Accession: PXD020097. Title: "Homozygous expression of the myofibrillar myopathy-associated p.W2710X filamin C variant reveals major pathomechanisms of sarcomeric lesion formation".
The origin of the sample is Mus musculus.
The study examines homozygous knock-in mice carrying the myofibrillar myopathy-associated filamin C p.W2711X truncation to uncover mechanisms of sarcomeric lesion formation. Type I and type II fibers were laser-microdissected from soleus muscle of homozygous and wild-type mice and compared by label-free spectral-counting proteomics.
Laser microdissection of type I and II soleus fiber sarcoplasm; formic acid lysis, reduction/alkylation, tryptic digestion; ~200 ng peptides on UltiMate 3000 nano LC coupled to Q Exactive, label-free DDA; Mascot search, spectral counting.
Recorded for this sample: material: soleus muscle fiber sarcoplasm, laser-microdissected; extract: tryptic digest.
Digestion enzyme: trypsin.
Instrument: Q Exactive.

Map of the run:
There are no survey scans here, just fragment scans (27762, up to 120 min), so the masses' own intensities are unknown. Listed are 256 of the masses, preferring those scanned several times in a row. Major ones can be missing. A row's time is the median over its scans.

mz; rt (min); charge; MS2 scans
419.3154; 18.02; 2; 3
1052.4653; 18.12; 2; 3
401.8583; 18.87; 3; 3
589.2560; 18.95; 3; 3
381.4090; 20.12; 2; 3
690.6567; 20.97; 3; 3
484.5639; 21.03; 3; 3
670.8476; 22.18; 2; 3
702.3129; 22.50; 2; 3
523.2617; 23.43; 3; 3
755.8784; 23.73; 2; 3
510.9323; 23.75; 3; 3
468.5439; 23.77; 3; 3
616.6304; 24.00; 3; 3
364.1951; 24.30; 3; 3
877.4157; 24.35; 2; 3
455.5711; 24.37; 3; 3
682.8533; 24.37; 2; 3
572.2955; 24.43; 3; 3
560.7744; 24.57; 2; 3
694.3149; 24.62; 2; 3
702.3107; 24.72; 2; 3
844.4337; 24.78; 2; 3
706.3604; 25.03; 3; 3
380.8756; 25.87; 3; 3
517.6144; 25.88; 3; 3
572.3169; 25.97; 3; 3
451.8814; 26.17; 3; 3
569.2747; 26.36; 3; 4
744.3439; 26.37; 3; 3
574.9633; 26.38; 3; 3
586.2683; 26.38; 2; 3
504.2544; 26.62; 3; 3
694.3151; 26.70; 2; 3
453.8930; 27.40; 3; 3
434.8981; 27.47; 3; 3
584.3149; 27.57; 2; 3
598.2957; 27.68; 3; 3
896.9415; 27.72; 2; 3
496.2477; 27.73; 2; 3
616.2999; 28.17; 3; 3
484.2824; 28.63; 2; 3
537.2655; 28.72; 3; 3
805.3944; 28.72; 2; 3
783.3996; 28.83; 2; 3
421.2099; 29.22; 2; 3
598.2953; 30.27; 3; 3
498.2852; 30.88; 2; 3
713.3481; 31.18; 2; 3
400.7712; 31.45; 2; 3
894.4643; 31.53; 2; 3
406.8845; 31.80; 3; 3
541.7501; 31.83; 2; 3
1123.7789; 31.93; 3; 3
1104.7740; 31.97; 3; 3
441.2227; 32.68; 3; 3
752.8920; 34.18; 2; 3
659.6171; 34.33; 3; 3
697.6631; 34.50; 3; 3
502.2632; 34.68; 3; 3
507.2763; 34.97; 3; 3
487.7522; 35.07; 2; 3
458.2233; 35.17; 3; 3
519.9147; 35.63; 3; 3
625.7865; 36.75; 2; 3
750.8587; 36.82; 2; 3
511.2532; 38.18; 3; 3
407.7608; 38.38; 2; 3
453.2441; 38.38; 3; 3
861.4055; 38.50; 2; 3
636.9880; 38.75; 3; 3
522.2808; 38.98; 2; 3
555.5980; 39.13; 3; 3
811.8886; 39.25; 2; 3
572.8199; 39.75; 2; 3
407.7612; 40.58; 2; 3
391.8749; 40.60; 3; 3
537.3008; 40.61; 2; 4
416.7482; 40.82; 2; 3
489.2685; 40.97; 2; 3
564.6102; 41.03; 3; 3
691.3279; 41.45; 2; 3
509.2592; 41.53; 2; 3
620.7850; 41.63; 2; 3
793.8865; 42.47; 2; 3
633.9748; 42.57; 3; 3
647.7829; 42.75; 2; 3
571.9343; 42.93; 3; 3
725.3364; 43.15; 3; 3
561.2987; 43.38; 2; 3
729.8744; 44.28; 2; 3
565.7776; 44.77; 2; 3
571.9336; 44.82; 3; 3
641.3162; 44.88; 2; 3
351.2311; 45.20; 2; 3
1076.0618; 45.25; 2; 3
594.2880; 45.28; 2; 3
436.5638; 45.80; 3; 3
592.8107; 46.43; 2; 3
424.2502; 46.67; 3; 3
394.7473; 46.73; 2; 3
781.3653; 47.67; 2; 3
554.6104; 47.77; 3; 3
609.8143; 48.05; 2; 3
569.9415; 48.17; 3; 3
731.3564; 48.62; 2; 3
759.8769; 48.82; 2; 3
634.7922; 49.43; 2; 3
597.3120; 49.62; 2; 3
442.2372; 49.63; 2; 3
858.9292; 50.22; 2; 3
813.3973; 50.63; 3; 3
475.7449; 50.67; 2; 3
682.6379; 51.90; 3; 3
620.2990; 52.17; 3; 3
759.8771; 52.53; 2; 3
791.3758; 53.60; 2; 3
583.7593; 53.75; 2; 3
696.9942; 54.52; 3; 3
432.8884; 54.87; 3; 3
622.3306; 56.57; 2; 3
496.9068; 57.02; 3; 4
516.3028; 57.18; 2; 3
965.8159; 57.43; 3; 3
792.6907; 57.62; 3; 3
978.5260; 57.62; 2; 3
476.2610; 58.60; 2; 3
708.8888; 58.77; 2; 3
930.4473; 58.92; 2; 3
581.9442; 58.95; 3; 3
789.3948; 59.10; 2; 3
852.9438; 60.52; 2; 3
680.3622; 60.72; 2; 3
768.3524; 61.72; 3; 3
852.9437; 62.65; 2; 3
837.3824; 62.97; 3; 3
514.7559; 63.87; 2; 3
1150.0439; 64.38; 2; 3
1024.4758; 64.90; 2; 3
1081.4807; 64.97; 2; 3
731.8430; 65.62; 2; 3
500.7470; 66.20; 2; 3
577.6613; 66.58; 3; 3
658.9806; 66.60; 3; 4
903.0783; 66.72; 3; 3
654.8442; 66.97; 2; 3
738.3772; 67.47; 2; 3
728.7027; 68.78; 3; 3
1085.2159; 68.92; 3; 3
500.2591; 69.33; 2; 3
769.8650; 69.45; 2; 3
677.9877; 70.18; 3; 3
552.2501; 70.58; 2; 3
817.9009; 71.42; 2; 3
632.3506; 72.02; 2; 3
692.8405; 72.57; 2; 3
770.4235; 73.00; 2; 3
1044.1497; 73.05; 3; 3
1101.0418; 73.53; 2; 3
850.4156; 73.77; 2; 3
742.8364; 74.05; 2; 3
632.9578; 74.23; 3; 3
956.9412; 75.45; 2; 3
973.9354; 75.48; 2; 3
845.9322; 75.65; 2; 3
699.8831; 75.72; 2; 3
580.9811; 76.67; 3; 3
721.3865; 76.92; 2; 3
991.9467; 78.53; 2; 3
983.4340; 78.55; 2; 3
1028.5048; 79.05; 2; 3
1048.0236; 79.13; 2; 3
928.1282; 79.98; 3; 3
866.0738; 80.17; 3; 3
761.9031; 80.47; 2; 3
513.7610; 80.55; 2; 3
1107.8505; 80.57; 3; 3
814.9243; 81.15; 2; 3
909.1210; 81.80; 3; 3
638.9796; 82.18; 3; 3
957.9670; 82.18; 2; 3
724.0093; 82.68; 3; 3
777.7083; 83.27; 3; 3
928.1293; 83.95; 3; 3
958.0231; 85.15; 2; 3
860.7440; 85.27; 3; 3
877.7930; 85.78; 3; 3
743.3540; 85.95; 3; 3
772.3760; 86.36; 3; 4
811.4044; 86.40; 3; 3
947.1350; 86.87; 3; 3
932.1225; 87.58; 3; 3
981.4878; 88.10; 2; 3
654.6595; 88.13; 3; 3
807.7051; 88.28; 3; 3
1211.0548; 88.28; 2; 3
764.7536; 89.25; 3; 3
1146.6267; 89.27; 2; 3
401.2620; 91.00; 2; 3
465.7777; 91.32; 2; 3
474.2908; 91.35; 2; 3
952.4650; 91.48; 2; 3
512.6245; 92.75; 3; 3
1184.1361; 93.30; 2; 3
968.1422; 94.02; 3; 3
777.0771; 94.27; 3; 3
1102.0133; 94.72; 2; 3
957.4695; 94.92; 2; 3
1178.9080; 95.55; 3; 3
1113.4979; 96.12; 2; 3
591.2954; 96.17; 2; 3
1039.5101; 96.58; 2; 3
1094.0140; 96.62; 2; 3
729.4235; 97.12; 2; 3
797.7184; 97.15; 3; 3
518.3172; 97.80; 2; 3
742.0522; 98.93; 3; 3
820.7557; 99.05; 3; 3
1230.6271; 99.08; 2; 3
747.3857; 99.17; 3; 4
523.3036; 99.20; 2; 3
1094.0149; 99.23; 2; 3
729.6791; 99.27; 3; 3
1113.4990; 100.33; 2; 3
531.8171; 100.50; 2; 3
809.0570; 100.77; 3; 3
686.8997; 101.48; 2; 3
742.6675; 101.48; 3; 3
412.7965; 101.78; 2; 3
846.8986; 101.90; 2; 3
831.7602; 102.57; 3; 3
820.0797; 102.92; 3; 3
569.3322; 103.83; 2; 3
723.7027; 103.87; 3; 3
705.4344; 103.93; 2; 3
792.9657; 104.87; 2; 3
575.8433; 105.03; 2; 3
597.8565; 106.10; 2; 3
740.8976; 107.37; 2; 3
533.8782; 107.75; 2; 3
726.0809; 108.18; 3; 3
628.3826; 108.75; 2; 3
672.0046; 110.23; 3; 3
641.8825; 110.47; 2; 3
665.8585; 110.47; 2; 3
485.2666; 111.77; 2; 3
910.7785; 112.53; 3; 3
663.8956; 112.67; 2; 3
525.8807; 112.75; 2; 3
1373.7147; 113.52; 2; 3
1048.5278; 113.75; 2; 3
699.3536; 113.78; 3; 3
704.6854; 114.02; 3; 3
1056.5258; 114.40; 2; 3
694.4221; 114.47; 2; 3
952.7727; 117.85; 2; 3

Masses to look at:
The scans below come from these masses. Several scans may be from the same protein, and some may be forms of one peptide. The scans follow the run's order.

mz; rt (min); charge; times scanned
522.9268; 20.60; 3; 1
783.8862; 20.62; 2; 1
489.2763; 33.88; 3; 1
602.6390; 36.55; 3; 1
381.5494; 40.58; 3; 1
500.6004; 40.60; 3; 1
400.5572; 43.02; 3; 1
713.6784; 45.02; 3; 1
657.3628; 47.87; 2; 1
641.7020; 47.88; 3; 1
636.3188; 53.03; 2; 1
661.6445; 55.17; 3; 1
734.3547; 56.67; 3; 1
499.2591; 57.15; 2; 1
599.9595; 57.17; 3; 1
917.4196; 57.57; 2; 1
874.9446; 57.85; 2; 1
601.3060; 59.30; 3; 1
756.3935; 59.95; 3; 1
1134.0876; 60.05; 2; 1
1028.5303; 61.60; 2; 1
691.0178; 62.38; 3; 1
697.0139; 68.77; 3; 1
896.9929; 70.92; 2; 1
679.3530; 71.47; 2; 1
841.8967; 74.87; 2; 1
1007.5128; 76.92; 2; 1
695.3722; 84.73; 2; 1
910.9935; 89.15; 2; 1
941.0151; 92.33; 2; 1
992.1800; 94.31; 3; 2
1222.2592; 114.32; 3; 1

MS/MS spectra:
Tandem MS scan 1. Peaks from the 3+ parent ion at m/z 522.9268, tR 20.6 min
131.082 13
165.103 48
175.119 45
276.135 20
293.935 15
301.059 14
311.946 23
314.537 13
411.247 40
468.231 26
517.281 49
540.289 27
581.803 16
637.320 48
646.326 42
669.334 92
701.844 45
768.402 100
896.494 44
Peaks accounted for: 175.119 y1, 411.247 y3, 540.289 y4, 669.334 y5, 768.402 y6, 896.494 y7, 517.281 y8 2+, 581.803 y9 2+, 646.326 y10 2+, 276.135 b2, 637.320 y10-H2O 2+, 701.844 y11-NH3 2+
Leading candidate: FQEEHKVEEVHR
ID confidence: 99%
Other possibilities: nothing close

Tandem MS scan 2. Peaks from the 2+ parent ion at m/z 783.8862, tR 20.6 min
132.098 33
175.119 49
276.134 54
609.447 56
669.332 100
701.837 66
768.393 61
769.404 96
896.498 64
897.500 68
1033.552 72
The same neutral mass as scan 1, in a different charge state and at about the same time. Recurring here: scan 1's b2, y1, y5, y6 and y7.
Peaks accounted for: 175.119 y1, 669.332 y5, 768.393 y6, 896.498 y7, 1033.552 y8, 276.134 b2, 701.837 y11-NH3 2+, 897.500 y7 isotope
Leading candidate: FQEEHKVEEVHR
ID confidence: 99%
Other possibilities: nothing close

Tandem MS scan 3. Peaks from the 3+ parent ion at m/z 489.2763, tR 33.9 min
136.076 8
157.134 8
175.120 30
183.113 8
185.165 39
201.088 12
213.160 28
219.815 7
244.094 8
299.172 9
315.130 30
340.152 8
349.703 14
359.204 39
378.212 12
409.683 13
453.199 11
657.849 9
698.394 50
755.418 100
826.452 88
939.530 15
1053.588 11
Peaks accounted for: 175.120 y1, 359.204 y3, 698.394 y6, 349.703 y6 2+, 755.418 y7, 378.212 y7 2+, 826.452 y8, 939.530 y9, 1053.588 y10, 213.160 b2, 185.165 a2, 201.088 int AE, 244.094 int EN, 299.172 int NLA, 315.130 int AEN
Leading candidate: VLAENLAGPGK[Carbamidomethyl]PSR
ID confidence: 70%
Other possibilities: something unlisted (confidence 30%)

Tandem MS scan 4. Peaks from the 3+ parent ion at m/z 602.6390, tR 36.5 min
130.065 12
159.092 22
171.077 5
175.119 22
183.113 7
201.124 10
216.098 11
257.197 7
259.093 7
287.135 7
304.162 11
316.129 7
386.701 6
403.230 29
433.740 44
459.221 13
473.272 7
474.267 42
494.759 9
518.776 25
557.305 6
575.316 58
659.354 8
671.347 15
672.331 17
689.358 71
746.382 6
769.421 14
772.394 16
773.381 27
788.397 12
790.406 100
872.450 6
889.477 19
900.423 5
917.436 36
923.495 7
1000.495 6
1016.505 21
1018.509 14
Peaks accounted for: 175.119 y1, 304.162 y2, 403.230 y3, 474.267 y4, 575.316 y5, 689.358 y6, 790.406 y7, 889.477 y8, 1018.509 y9, 257.197 b2, 473.272 b4, 659.354 b5, 788.397 b6, 917.436 b7, 459.221 b7 2+, 1016.505 b8, 287.135 y2-NH3, 557.305 y5-H2O, 671.347 y6-H2O, 672.331 y6-NH3, 772.394 y7-H2O, 773.381 y7-NH3, 386.701 y7-H2O 2+, 872.450 y8-NH3, 183.113 int VT-H2O, 201.124 int VT, 216.098 int TN, 259.093 int EE, 316.129 int EW, 159.092 imm. W
Leading candidate: KKSEWEEVTNTAVER
ID confidence: 99%
Other possibilities: nothing close

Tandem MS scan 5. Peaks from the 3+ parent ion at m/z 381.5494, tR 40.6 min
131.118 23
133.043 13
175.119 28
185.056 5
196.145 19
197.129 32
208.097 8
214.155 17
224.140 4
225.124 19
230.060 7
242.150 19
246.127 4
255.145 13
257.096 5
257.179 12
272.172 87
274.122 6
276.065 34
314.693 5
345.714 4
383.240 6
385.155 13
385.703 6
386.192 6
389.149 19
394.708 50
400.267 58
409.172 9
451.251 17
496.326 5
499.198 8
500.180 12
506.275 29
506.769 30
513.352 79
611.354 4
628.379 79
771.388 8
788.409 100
Peaks accounted for: 175.119 y1, 272.172 y2, 400.267 y3, 513.352 y4, 257.179 y4 2+, 628.379 y5, 314.693 y5 2+, 788.409 y6, 394.708 y6 2+, 451.251 y7 2+, 242.150 b2, 255.145 y2-NH3, 383.240 y3-NH3, 496.326 y4-NH3, 611.354 y5-NH3, 771.388 y6-NH3, 385.703 y6-H2O 2+, 386.192 y6-NH3 2+, 506.275 y8-H2O 2+, 506.769 y8-NH3 2+, 224.140 b2-H2O, 225.124 b2-NH3, 214.155 a2, 246.127 int IC[Carbamidomethyl]-CO, 274.122 int IC[Carbamidomethyl], 276.065 int C[Carbamidomethyl]D, 389.149 int IC[Carbamidomethyl]D, 133.043 imm. C(cam)
Leading candidate: LQIC[Carbamidomethyl]DIKPR
ID confidence: 99%
Other possibilities: nothing close

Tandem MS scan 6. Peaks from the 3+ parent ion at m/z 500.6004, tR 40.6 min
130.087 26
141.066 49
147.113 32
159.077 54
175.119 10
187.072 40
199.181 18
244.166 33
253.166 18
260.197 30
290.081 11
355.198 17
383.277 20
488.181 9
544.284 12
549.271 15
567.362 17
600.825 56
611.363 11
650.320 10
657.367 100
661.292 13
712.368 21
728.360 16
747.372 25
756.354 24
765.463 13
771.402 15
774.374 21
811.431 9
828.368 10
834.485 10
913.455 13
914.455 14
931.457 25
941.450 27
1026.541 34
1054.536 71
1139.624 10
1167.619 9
Peaks accounted for: 147.113 y1, 260.197 y2, 549.271 y4, 650.320 y5, 747.372 y6, 931.457 y8, 544.284 y9 2+, 600.825 y10 2+, 657.367 y11 2+, 187.072 b2, 130.087 y1-NH3, 913.455 y8-H2O, 159.077 a2, 290.081 int C[Carbamidomethyl]E, 383.277 int LLR, 488.181 int PTC[Carbamidomethyl]E, 914.455 y8-H2O isotope
Leading candidate: GELLRPSPTC[Carbamidomethyl]EIK
ID confidence: 99%
Other possibilities: nothing close

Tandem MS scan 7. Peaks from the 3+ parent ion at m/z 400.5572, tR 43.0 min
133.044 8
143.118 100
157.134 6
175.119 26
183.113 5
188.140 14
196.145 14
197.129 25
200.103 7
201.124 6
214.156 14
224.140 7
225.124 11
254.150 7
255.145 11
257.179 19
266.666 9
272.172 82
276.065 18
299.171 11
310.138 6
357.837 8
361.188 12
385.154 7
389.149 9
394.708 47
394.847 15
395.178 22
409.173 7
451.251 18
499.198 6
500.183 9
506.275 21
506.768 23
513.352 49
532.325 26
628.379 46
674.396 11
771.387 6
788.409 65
Relative to scan 5, the neutral mass is about 57.02 Da heavier. Recurring here: scan 5's y1, y2, y4, y4 2+, y5, y6, y6 2+ and y7 2+. Moved by the same mass: that scan's b2 to 299.171.
Peaks accounted for: 175.119 y1, 272.172 y2, 513.352 y4, 257.179 y4 2+, 628.379 y5, 788.409 y6, 394.708 y6 2+, 451.251 y7 2+, 299.171 b2, 255.145 y2-NH3, 771.387 y6-NH3, 506.275 y8-H2O 2+, 506.768 y8-NH3 2+, 143.118 a1, 276.065 int C[Carbamidomethyl]D, 389.149 int IC[Carbamidomethyl]D, 133.044 imm. C(cam)
Leading candidate: [Carbamidomethyl]-LQIC[Carbamidomethyl]DIKPR
ID confidence: 75%
Other possibilities: something unlisted (confidence 25%)

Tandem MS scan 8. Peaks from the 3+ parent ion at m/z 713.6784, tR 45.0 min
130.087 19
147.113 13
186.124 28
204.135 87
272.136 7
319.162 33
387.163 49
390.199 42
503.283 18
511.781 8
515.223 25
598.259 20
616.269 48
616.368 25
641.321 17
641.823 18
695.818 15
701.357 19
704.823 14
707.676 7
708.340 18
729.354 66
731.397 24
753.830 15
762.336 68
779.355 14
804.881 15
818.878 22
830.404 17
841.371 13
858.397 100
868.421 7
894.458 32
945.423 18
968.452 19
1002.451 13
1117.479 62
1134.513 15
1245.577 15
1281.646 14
Peaks accounted for: 147.113 y1, 204.135 y2, 319.162 y3, 390.199 y4, 503.283 y5, 616.368 y6, 731.397 y7, 894.458 y8, 511.781 y9 2+, 1281.646 y12, 641.321 y12 2+, 272.136 b2, 387.163 b3, 515.223 b4, 616.269 b5, 729.354 b6, 858.397 b7, 945.423 b8, 1002.451 b9, 1117.479 b10, 1245.577 b11, 704.823 b12 2+, 762.336 b13 2+, 818.878 b14 2+, 968.452 b17 2+, 130.087 y1-NH3, 186.124 y2-H2O, 868.421 y16-NH3 2+, 598.259 b5-H2O, 841.371 b7-NH3, 695.818 b12-H2O 2+, 753.830 b13-NH3 2+, 701.357 a6, 830.404 a7, 707.676 parent-H2O 3+, 641.823 y12 2+ isotope
Leading candidate: RDDQTLESGDKYDIIADGK
ID confidence: 99%
Other possibilities: nothing close

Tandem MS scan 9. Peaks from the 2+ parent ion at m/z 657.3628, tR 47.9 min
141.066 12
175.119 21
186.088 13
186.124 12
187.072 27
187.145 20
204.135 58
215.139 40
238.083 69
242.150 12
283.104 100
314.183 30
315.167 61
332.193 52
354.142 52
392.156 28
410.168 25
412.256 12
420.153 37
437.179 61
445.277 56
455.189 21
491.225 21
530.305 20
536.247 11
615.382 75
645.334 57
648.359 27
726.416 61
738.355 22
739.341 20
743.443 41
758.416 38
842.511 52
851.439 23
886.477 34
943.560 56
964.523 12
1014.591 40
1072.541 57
Peaks accounted for: 204.135 y2, 332.193 y3, 445.277 y4, 615.382 y6, 743.443 y7, 842.511 y8, 943.560 y9, 1014.591 y10, 186.088 b1, 186.124 y2-H2O, 314.183 y3-H2O, 315.167 y3-NH3, 726.416 y7-NH3, 283.104 b2-NH3, 354.142 b3-NH3, 455.189 b4-NH3, 738.355 b7-H2O, 739.341 b7-NH3, 851.439 b8-H2O, 964.523 b9-H2O, 648.359 parent-H2O 2+, 242.150 int IQ, 412.256 int QGLI
Leading candidate: [Carbamidomethyl]-QNATVQGLIQGK
ID confidence: 45%
Other possibilities: something unlisted (confidence 55%)

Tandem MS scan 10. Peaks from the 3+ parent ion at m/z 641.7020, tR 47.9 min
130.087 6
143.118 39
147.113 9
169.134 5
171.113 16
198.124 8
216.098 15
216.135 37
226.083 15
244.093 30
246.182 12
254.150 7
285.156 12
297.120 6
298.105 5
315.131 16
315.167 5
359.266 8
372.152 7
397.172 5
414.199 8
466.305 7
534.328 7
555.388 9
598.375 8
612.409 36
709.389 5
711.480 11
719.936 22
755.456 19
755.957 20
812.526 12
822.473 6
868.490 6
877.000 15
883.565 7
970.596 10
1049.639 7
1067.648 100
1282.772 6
Peaks accounted for: 147.113 y1, 246.182 y2, 359.266 y3, 555.388 y5, 612.409 y6, 711.480 y7, 812.526 y8, 883.565 y9, 970.596 y10, 1067.648 y11, 534.328 y11 2+, 598.375 y12 2+, 1282.772 y13, 719.936 y15 2+, 755.456 y16 2+, 877.000 y18 2+, 171.113 b2, 285.156 b3, 414.199 b4, 130.087 y1-NH3, 1049.639 y11-H2O, 868.490 y18-NH3 2+, 397.172 b4-NH3, 143.118 a2, 198.124 int SK-H2O, 216.098 int NE-CO, 216.135 int SK, 226.083 int NE-H2O, 244.093 int NE, 254.150 int VGP, 297.120 int NEA-H2O, 315.131 int NEA, 315.167 int AGVS, 372.152 int NEAG, 755.957 y16 2+ isotope
Leading candidate: AVNEAGVSKPSATVGPVIVK
ID confidence: 99%
Other possibilities: nothing close

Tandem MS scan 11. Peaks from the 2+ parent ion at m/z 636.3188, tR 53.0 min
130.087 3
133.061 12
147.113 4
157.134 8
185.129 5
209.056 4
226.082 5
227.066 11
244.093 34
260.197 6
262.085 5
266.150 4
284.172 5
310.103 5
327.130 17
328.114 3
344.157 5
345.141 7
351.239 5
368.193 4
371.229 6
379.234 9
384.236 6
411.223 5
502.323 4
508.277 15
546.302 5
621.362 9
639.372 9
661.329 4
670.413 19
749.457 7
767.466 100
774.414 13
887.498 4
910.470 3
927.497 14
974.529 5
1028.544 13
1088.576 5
Peaks accounted for: 147.113 y1, 260.197 y2, 502.323 y4, 670.413 y6, 767.466 y7, 384.236 y7 2+, 927.497 y8, 1028.544 y9, 244.093 b2, 345.141 b3, 130.087 y1-NH3, 371.229 y3-H2O, 749.457 y7-H2O, 910.470 y8-NH3, 226.082 b2-H2O, 227.066 b2-NH3, 327.130 b3-H2O, 328.114 b3-NH3, 157.134 int AI-CO, 185.129 int AI, 262.085 int TC[Carbamidomethyl], 266.150 int PPA, 379.234 int PPAI, 411.223 int PAIE, 508.277 int PPAIE, 621.362 int PPAIEL
Leading candidate: DQTC[Carbamidomethyl]PPAIELK
ID confidence: 99%
Other possibilities: nothing close

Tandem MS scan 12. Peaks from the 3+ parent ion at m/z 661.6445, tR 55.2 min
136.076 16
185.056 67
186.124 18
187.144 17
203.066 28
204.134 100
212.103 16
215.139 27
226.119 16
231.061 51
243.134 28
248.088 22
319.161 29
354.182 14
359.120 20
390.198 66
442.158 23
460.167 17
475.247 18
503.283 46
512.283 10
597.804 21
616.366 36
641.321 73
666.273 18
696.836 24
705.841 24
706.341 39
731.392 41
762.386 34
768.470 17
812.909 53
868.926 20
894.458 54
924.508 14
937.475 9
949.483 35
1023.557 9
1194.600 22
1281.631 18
Against scan 8, this peptide measures about 156.10 Da lighter. The peaks in common include that scan's y3, y4, y5, y6, y7, y8, y12 and y12 2+. Moved by the same mass: scan 8's b3 to 231.061 (b2 here), b4 to 359.120 (b3 here), b5 to 460.167 (b4 here).
Peaks accounted for: 204.134 y2, 319.161 y3, 390.198 y4, 503.283 y5, 616.366 y6, 731.392 y7, 894.458 y8, 1194.600 y11, 597.804 y11 2+, 1281.631 y12, 641.321 y12 2+, 705.841 y13 2+, 762.386 y14 2+, 812.909 y15 2+, 231.061 b2, 359.120 b3, 460.167 b4, 186.124 y2-H2O, 696.836 y13-H2O 2+, 442.158 b4-H2O, 203.066 a2, 187.144 int TL-CO, 215.139 int TL, 243.134 int LE, 136.076 imm. Y, 706.341 y13 2+ isotope
Leading candidate: DDQTLESGDKYDIIADGK
ID confidence: 99%
Other possibilities: nothing close

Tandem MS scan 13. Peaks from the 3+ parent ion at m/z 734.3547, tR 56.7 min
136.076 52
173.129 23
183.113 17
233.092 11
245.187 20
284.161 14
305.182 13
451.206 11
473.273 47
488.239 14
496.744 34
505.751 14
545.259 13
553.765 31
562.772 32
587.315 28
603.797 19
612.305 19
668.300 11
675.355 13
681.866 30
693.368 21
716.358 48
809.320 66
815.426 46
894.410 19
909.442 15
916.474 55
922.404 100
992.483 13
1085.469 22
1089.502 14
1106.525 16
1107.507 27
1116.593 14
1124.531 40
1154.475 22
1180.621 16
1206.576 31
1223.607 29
Peaks accounted for: 305.182 y3, 473.273 y5, 587.315 y6, 716.358 y7, 815.426 y8, 916.474 y9, 1116.593 y11, 451.206 b4, 809.320 b8, 922.404 b9, 1085.469 b10, 894.410 a9, 136.076 imm. Y
Leading candidate: NAAH[Carbamidomethyl]EDGGIYSLTVENPAGTK
ID confidence: 50%
Other possibilities: [Carbamidomethyl]-NAAHEDGGIYSLTVENPAGTK (confidence 15%); something unlisted (confidence 35%)
Same sequence; the site is what is uncertain.

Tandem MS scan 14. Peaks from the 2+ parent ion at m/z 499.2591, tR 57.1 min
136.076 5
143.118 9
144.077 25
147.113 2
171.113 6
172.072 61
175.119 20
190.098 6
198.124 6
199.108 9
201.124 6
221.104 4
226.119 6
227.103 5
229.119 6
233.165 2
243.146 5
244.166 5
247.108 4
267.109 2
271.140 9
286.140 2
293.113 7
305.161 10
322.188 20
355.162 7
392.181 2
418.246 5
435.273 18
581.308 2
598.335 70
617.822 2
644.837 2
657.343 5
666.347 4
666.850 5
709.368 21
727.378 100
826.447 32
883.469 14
Peaks accounted for: 175.119 y1, 322.188 y2, 435.273 y3, 598.335 y4, 727.378 y5, 826.447 y6, 883.469 y7, 172.072 b2, 271.140 b3, 305.161 y2-NH3, 418.246 y3-NH3, 581.308 y4-NH3, 709.368 y5-H2O, 144.077 a2, 243.146 a3, 201.124 int VE-CO, 229.119 int VE, 286.140 int GVE, 293.113 int EY, 392.181 int VEY, 136.076 imm. Y
Leading candidate: [Carbamidomethyl]-GGVEYLFR
ID confidence: 90%
Other possibilities: nothing close

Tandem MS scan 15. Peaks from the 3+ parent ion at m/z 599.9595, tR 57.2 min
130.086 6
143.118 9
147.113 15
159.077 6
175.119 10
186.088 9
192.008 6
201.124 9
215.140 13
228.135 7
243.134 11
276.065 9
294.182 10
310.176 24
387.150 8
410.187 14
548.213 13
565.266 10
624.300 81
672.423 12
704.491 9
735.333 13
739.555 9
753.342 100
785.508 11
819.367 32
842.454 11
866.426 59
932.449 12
Peaks accounted for: 147.113 y1, 310.176 y2, 624.300 y5, 753.342 y6, 866.426 y7, 548.213 b4, 819.367 b7, 410.187 b7 2+, 932.449 b8, 130.086 y1-NH3, 735.333 y6-H2O, 159.077 int TG, 186.088 int GQ, 215.140 int IT, 243.134 int IE, 276.065 int C[Carbamidomethyl]D
Leading candidate: [Carbamidomethyl]-SKC[Carbamidomethyl]DITGLIEGQEYK
ID confidence: 70%
Other possibilities: something unlisted (confidence 30%)

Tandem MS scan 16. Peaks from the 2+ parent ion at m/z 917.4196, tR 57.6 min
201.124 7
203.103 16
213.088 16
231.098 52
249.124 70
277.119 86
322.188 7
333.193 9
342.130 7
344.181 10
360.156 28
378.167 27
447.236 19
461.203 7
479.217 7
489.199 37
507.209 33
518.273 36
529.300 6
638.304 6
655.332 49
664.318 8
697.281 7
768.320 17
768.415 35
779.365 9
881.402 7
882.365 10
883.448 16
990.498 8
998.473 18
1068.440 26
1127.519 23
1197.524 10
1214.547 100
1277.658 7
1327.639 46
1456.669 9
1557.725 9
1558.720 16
Peaks accounted for: 333.193 y2, 447.236 y3, 518.273 y4, 655.332 y5, 768.415 y6, 883.448 y7, 998.473 y8, 1127.519 y9, 1214.547 y10, 1327.639 y11, 664.318 y11 2+, 1456.669 y12, 1557.725 y13, 779.365 y13 2+, 277.119 b2, 378.167 b3, 507.209 b4, 638.304 y5-NH3, 1197.524 y10-NH3, 360.156 b3-H2O, 489.199 b4-H2O, 249.124 a2, 479.217 a4, 201.124 int IS, 203.103 int ET-CO, 213.088 int ET-H2O, 231.098 int ET, 322.188 int IHA, 344.181 int TEI, 1558.720 y13 isotope
Leading candidate: FETEISEDDIHANWK
ID confidence: 99%
Other possibilities: nothing close

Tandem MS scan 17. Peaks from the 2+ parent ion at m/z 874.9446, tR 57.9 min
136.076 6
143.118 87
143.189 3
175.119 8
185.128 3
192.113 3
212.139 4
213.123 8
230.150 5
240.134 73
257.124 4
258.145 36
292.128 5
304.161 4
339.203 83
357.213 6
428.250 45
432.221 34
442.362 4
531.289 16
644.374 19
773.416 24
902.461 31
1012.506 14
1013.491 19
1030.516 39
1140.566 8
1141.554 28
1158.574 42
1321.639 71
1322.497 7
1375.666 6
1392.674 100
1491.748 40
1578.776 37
Peaks accounted for: 175.119 y1, 304.161 y2, 432.221 y3, 531.289 y4, 644.374 y5, 773.416 y6, 902.461 y7, 1030.516 y8, 1158.574 y9, 1321.639 y10, 1392.674 y11, 1491.748 y12, 1578.776 y13, 258.145 b2, 357.213 b3, 428.250 b4, 1012.506 y8-H2O, 1013.491 y8-NH3, 1140.566 y9-H2O, 1141.554 y9-NH3, 240.134 b2-H2O, 339.203 b3-H2O, 143.118 a1, 230.150 a2, 257.124 int QQ, 292.128 int YQ, 136.076 imm. Y
Leading candidate: [Carbamidomethyl]-ISVAYQQEELVQER
ID confidence: 85%
Other possibilities: something unlisted (confidence 15%)

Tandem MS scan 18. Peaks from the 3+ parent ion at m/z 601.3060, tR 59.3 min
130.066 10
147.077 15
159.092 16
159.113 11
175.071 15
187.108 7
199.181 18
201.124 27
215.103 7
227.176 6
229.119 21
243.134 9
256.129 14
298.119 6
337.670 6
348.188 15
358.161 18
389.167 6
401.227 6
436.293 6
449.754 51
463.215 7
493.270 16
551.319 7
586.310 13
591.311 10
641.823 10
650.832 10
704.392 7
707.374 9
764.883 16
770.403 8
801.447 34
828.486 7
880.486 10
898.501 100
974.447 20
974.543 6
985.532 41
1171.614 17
Peaks accounted for: 348.188 y4, 463.215 y5, 591.311 y6, 704.392 y7, 801.447 y8, 401.227 y8 2+, 898.501 y9, 449.754 y9 2+, 985.532 y10, 493.270 y10 2+, 1171.614 y11, 586.310 y11 2+, 650.832 y12 2+, 707.374 y13 2+, 764.883 y14 2+, 175.071 b2, 389.167 b4, 880.486 y9-H2O, 641.823 y12-H2O 2+, 256.129 b3-H2O, 147.077 a2, 159.113 int SV-CO, 187.108 int SV, 201.124 int DL-CO, 215.103 int VD, 229.119 int DL, 243.134 int LE, 358.161 int DLE, 436.293 int PPLK, 551.319 int PPLKD, 159.092 imm. W
Leading candidate: SSVDLEWSPPLKDGGSK
ID confidence: 99%
Other possibilities: nothing close

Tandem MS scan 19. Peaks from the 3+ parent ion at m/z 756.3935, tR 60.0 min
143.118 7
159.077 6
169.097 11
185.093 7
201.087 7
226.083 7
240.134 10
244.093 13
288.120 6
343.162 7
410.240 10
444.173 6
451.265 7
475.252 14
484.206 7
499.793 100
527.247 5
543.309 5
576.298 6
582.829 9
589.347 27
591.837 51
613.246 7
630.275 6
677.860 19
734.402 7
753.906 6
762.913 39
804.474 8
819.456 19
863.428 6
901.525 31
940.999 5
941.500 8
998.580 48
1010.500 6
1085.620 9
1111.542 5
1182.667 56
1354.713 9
Peaks accounted for: 589.347 y5, 804.474 y7, 901.525 y8, 451.265 y8 2+, 998.580 y9, 499.793 y9 2+, 1085.620 y10, 543.309 y10 2+, 1182.667 y11, 591.837 y11 2+, 1354.713 y13, 677.860 y13 2+, 734.402 y14 2+, 762.913 y15 2+, 819.456 y16 2+, 940.999 y18 2+, 630.275 b6, 582.829 y11-H2O 2+, 753.906 y15-H2O 2+, 169.097 b2-H2O, 240.134 b3-H2O, 484.206 b5-NH3, 613.246 b6-NH3, 159.077 int SA, 185.093 int PS, 201.087 int AE, 226.083 int EN-H2O, 244.093 int EN, 288.120 int SAE, 343.162 int GIGD, 410.240 int PPSK, 444.173 int AENE, 941.500 y18 2+ isotope
Leading candidate: VSAENEIGIGDPSPPSKPVFAR
ID confidence: 99%
Other possibilities: nothing close

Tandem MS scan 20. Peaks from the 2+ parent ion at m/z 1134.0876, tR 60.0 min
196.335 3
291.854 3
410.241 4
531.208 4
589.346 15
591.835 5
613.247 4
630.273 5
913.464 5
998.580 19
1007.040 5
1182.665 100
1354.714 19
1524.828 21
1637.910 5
The same neutral mass as scan 19, in a different charge state and at about the same time. The peaks in common include that scan's b6, y5, y9, y11, y11 2+ and y13.
Peaks accounted for: 589.346 y5, 998.580 y9, 1182.665 y11, 591.835 y11 2+, 1354.714 y13, 1524.828 y15, 1637.910 y16, 630.273 b6, 913.464 b9, 613.247 b6-NH3, 410.241 int PPSK
Leading candidate: VSAENEIGIGDPSPPSKPVFAR
ID confidence: 90%
Other possibilities: nothing close

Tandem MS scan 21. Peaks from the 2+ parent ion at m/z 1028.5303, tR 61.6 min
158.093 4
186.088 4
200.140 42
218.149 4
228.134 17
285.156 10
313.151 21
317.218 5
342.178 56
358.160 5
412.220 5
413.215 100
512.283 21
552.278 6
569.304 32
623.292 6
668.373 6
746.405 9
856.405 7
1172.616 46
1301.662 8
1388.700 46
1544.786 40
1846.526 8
Peaks accounted for: 218.149 y2, 317.218 y3, 746.405 y7, 1172.616 y11, 1301.662 y12, 1388.700 y13, 1544.786 y15, 228.134 b2, 342.178 b3, 413.215 b4, 512.283 b5, 569.304 b6, 668.373 b7, 552.278 b6-NH3, 200.140 a2, 158.093 int NA-CO, 186.088 int NA, 285.156 int VNA
Leading candidate: [Carbamidomethyl]-AVNAVGVSEPSEISENVVAK
ID confidence: 70%
Other possibilities: something unlisted (confidence 30%)

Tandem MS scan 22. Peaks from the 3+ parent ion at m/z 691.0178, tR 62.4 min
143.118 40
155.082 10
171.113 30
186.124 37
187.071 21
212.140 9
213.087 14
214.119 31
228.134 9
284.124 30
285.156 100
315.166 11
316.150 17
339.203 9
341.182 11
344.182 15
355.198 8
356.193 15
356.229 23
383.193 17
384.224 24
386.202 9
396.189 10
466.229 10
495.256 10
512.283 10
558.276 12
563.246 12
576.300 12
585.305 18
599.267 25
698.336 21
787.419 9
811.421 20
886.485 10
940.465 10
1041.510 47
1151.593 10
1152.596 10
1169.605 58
Peaks accounted for: none made
Leading candidate: no confident match

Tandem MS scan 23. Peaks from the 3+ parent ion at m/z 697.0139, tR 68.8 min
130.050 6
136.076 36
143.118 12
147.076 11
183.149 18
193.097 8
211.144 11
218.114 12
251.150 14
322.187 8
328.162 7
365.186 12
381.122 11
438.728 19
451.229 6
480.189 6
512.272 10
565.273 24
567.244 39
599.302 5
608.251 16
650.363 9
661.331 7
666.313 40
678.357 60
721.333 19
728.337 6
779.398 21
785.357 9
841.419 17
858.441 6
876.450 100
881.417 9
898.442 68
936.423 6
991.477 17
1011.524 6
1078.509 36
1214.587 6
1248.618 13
Peaks accounted for: 365.186 y3, 567.244 y5, 666.313 y6, 779.398 y7, 876.450 y8, 438.728 y8 2+, 991.477 y9, 1078.509 y10, 1248.618 y12, 251.150 b2, 322.187 b3, 451.229 b4, 565.273 b5, 678.357 b6, 841.419 b7, 898.442 b8, 1011.524 b9, 858.441 y8-H2O, 661.331 b6-NH3, 881.417 b8-NH3, 650.363 a6, 183.149 int PL-CO, 211.144 int PL, 512.272 int PLVSD, 599.302 int PLVSDS, 136.076 imm. Y
Leading candidate: IHAENLYGISDPLVSDSMK
ID confidence: 99%
Other possibilities: nothing close

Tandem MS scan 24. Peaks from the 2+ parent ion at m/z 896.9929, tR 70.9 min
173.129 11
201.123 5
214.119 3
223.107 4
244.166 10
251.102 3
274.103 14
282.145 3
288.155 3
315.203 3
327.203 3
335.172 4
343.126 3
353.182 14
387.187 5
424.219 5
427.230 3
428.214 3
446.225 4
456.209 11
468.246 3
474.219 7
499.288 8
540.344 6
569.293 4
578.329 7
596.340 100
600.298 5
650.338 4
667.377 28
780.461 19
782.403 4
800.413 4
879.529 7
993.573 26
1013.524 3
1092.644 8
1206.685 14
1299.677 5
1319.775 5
Peaks accounted for: 244.166 y2, 315.203 y3, 499.288 y5, 596.340 y6, 667.377 y7, 780.461 y8, 879.529 y9, 993.573 y10, 1092.644 y11, 1206.685 y12, 1319.775 y13, 201.123 b2, 288.155 b3, 474.219 b5, 800.413 b8, 1013.524 b10, 578.329 y6-H2O, 456.209 b5-H2O, 569.293 b6-H2O, 782.403 b8-H2O, 173.129 a2, 446.225 a5, 214.119 int NV, 274.103 int SGE, 282.145 int PPS, 327.203 int INV, 353.182 int APPS, 387.187 int ISGE, 427.230 int NVNV
Leading candidate: SISGEINVNVIAPPSAPK
ID confidence: 99%
Other possibilities: nothing close

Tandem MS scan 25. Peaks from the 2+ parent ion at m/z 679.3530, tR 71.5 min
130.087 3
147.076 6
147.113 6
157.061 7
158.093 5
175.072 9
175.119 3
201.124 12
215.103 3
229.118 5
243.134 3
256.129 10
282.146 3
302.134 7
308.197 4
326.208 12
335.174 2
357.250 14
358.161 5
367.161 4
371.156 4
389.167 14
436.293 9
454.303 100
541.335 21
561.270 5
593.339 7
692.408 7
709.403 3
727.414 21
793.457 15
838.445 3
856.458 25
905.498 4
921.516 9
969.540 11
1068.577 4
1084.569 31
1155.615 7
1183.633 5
Against scan 18, the neutral mass is about 444.20 Da lighter. Recurring here: scan 18's b2 and b4. Moved by the same mass: scan 18's y8 to 357.250 (y3 here), y9 to 454.303 (y4 here), y10 to 541.335 (y5 here), y11 to 727.414 (y6 here).
Peaks accounted for: 147.113 y1, 357.250 y3, 454.303 y4, 541.335 y5, 727.414 y6, 856.458 y7, 969.540 y8, 1084.569 y9, 1183.633 y10, 175.072 b2, 389.167 b4, 130.087 y1-NH3, 436.293 y4-H2O, 709.403 y6-H2O, 838.445 y7-H2O, 157.061 b2-H2O, 256.129 b3-H2O, 371.156 b4-H2O, 147.076 a2, 201.124 int DL-CO, 215.103 int VD, 229.118 int DL, 243.134 int LE, 282.146 int SPP, 302.134 int SVD, 308.197 int PPL, 358.161 int DLE
Leading candidate: SSVDLEWSPPLK
ID confidence: 99%
Other possibilities: nothing close

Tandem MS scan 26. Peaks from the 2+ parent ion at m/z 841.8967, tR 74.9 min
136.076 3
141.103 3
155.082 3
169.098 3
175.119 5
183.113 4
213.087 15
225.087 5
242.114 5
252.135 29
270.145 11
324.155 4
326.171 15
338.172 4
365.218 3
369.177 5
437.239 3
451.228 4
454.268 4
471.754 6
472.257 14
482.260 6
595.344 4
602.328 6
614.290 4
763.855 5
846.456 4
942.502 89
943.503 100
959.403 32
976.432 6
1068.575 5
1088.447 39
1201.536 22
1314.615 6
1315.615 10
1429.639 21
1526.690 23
Peaks accounted for: 175.119 y1, 451.228 y3, 614.290 y4, 959.403 y7, 1088.447 y8, 1201.536 y9, 1314.615 y10, 1429.639 y11, 1526.690 y12, 763.855 y12 2+, 369.177 b3, 482.260 b4, 595.344 b5, 454.268 a4, 326.171 int PDL, 136.076 imm. Y, 1315.615 y10 isotope
Leading candidate: [Carbamidomethyl]-VPDLLEGC[Carbamidomethyl]QYEFR
ID confidence: 85%
Other possibilities: something unlisted (confidence 15%)

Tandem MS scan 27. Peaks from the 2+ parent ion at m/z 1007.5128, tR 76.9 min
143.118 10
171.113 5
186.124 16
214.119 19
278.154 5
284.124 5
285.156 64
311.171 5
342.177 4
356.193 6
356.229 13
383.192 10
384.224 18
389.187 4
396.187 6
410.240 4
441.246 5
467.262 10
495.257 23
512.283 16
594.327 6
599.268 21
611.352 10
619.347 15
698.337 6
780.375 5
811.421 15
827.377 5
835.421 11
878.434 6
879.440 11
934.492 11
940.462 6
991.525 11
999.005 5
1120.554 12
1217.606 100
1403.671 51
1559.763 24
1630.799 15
Peaks accounted for: 278.154 y2, 619.347 y5, 835.421 y7, 934.492 y8, 1120.554 y10, 1217.606 y11, 1403.671 y13, 1559.763 y15, 1630.799 y16, 171.113 b2, 285.156 b3, 384.224 b4, 512.283 b6, 611.352 b7, 389.187 y3-H2O, 495.257 b6-NH3, 594.327 b7-NH3, 143.118 a2, 356.229 a4, 999.005 parent-NH3 2+, 186.124 int VN-CO, 214.119 int VN, 284.124 int GEP, 342.177 int NVAG, 383.192 int VGEP, 599.268 int PGEVTD
Leading candidate: AVNVAGVGEPGEVTDVIEMK
ID confidence: 99%
Other possibilities: nothing close

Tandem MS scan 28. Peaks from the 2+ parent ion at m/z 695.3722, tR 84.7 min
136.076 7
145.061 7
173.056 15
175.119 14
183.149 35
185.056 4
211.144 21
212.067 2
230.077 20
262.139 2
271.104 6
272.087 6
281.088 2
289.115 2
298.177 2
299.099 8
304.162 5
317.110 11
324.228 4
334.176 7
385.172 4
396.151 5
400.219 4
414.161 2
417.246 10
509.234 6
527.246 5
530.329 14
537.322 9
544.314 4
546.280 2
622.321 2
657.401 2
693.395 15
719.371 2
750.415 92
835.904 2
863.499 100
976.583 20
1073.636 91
Peaks accounted for: 175.119 y1, 304.162 y2, 417.246 y3, 530.329 y4, 693.395 y5, 750.415 y6, 863.499 y7, 976.583 y8, 1073.636 y9, 537.322 y9 2+, 173.056 b2, 230.077 b3, 317.110 b4, 414.161 b5, 527.246 b6, 400.219 y3-NH3, 212.067 b3-H2O, 299.099 b4-H2O, 396.151 b5-H2O, 509.234 b6-H2O, 622.321 b7-H2O, 145.061 a2, 289.115 a4, 183.149 int PI-CO, 211.144 int PI, 298.177 int SPI, 324.228 int PIL, 334.176 int LGY, 544.314 int PILGY, 657.401 int PILGYI, 136.076 imm. Y
Leading candidate: DGGSPILGYIIER
ID confidence: 99%
Other possibilities: nothing close

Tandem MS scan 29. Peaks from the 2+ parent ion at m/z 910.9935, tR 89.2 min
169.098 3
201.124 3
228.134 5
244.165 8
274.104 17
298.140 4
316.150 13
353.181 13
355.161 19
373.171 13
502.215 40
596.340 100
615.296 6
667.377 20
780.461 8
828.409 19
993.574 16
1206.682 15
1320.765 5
Relative to scan 24, the neutral mass is about 28.00 Da heavier. Shared peaks include that scan's y2, y6, y7, y8, y10 and y12. Shifted by that mass: scan 24's b3 to 316.150, b5 to 502.215, b8 to 828.409.
Peaks accounted for: 244.165 y2, 596.340 y6, 667.377 y7, 780.461 y8, 993.574 y10, 1206.682 y12, 316.150 b3, 373.171 b4, 502.215 b5, 615.296 b6, 828.409 b8, 298.140 b3-H2O, 355.161 b4-H2O, 201.124 a2, 169.098 int AP, 228.134 int IN, 274.104 int SGE, 353.181 int APPS
Leading candidate: [Formyl]-SISGEINVNVIAPPSAPK
ID confidence: 90%
Other possibilities: nothing close

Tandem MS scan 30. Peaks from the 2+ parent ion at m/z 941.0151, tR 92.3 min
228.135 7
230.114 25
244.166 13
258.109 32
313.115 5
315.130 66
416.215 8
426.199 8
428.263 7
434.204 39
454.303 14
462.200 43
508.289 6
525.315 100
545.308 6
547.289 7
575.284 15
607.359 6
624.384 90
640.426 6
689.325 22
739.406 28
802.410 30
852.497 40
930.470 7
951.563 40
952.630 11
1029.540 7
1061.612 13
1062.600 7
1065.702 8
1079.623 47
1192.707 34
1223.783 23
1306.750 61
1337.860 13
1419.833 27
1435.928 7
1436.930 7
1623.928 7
Peaks accounted for: 428.263 y4, 525.315 y5, 624.384 y6, 739.406 y7, 852.497 y8, 951.563 y9, 1079.623 y10, 1192.707 y11, 1306.750 y12, 1419.833 y13, 1623.928 y15, 258.109 b2, 315.130 b3, 462.200 b4, 575.284 b5, 689.325 b6, 802.410 b7, 930.470 b8, 1029.540 b9, 508.289 y5-NH3, 607.359 y6-NH3, 1061.612 y10-H2O, 1062.600 y10-NH3, 230.114 a2, 434.204 a4, 547.289 a5, 228.135 int IN, 454.303 int LQVI
Leading candidate: [Carbamidomethyl]-AEGFINLQVIDVPGPVR
ID confidence: 70%
Other possibilities: something unlisted (confidence 30%)

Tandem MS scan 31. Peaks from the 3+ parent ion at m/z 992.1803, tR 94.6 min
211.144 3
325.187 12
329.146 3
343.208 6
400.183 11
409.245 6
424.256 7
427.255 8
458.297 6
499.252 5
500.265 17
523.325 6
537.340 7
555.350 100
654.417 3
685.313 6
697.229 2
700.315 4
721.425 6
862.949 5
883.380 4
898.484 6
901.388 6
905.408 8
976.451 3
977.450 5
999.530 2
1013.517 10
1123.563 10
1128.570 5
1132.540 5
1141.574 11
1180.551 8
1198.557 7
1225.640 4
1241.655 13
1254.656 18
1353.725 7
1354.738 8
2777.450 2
Peaks accounted for: 458.297 y4, 555.350 y5, 654.417 y6, 898.484 y8, 1013.517 y9, 1141.574 y10, 1254.656 y11, 1353.725 y12, 400.183 b4, 499.252 b5, 685.313 b7, 901.388 b9, 1198.557 b12, 537.340 y5-H2O, 1123.563 y10-H2O, 883.380 b9-H2O, 1180.551 b12-H2O, 211.144 int LP, 325.187 int PLN, 329.146 int VND, 409.245 int PPTI, 424.256 int PLNV, 523.325 int PLNVV, 1354.738 y12 isotope
Leading candidate: AVNDVGESEPSLPLNVVIQDDEVPPTIK
ID confidence: 90%
Other possibilities: nothing close

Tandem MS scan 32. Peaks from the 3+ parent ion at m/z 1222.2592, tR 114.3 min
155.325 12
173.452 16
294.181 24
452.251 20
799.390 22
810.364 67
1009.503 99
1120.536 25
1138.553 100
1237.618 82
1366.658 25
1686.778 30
Peaks accounted for: 294.181 y2, 452.251 y4, 1009.503 y9, 1138.553 y10, 1237.618 y11, 799.390 b9, 1120.536 y10-H2O, 1366.658 y12-H2O
Leading candidate: VSAENAAGVSDPSEILGPLTADDAFVEPTMDLSAFK
ID confidence: 60%
Other possibilities: something unlisted (confidence 40%)

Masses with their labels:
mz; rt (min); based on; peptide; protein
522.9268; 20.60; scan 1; FQEEHKVEEVHR; Ttn
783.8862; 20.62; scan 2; FQEEHKVEEVHR; Ttn
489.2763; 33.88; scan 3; VLAENLAGPGK[Carbamidomethyl]PSR (uncertain); Ttn, if the peptide is right
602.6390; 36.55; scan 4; KKSEWEEVTNTAVER; Ttn
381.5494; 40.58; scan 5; LQIC[Carbamidomethyl]DIKPR; Ttn
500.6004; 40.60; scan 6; GELLRPSPTC[Carbamidomethyl]EIK; Ttn
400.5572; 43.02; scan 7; [Carbamidomethyl]-LQIC[Carbamidomethyl]DIKPR (uncertain); Ttn, if the peptide is right
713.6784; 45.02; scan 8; RDDQTLESGDKYDIIADGK; Ttn
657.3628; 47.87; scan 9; [Carbamidomethyl]-QNATVQGLIQGK (only a guess); Ttn, if the peptide is right
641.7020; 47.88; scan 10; AVNEAGVSKPSATVGPVIVK; Ttn
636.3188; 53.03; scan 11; DQTC[Carbamidomethyl]PPAIELK; Ttn
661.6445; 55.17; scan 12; DDQTLESGDKYDIIADGK; Ttn
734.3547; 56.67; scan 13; NAAH[Carbamidomethyl]EDGGIYSLTVENPAGTK (uncertain); Ttn, if the peptide is right
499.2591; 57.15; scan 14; [Carbamidomethyl]-GGVEYLFR; Ttn
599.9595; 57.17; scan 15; [Carbamidomethyl]-SKC[Carbamidomethyl]DITGLIEGQEYK (uncertain); Ttn, if the peptide is right
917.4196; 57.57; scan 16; FETEISEDDIHANWK; Ttn
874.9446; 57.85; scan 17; [Carbamidomethyl]-ISVAYQQEELVQER; Ttn
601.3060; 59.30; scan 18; SSVDLEWSPPLKDGGSK; Ttn
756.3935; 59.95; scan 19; VSAENEIGIGDPSPPSKPVFAR; Ttn
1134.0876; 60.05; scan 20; VSAENEIGIGDPSPPSKPVFAR; Ttn
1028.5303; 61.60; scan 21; [Carbamidomethyl]-AVNAVGVSEPSEISENVVAK (uncertain); Ttn, if the peptide is right
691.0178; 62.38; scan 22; unknown; -
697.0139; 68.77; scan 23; IHAENLYGISDPLVSDSMK; Ttn
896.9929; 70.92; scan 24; SISGEINVNVIAPPSAPK; Ttn
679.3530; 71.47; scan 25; SSVDLEWSPPLK; Ttn
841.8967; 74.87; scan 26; [Carbamidomethyl]-VPDLLEGC[Carbamidomethyl]QYEFR; Ttn
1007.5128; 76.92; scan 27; AVNVAGVGEPGEVTDVIEMK; Ttn
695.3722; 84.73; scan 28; DGGSPILGYIIER; Ttn
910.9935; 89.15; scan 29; [Formyl]-SISGEINVNVIAPPSAPK; Ttn
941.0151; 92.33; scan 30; [Carbamidomethyl]-AEGFINLQVIDVPGPVR (uncertain); Ttn, if the peptide is right
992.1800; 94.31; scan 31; AVNDVGESEPSLPLNVVIQDDEVPPTIK; Ttn
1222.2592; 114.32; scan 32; VSAENAAGVSDPSEILGPLTADDAFVEPTMDLSAFK (uncertain); Ttn, if the peptide is right

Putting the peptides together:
- Scans 1, 2, 4, 5, 6, 8, 10, 11, 12, 14, 16, 17, 18, 19, 20, 23, 24, 25, 26, 27, 28, 29 and 31: 20 peptides of Titin (Ttn, A2ASS6). These scans cover residues 11285-11298, 11343-11354, 13222-13234, 13915-13929, 14375-14393, 14757-14765, 14945-14952, 15107-15119, 15264-15281, 17160-17187, 17331-17345, 17882-17912, 18224-18240, 18286-18305, 18775-18793 and 18862-18896 of its 35213 residues. Scans 3, 7, 9, 13, 15, 21, 30 and 32 may belong here too.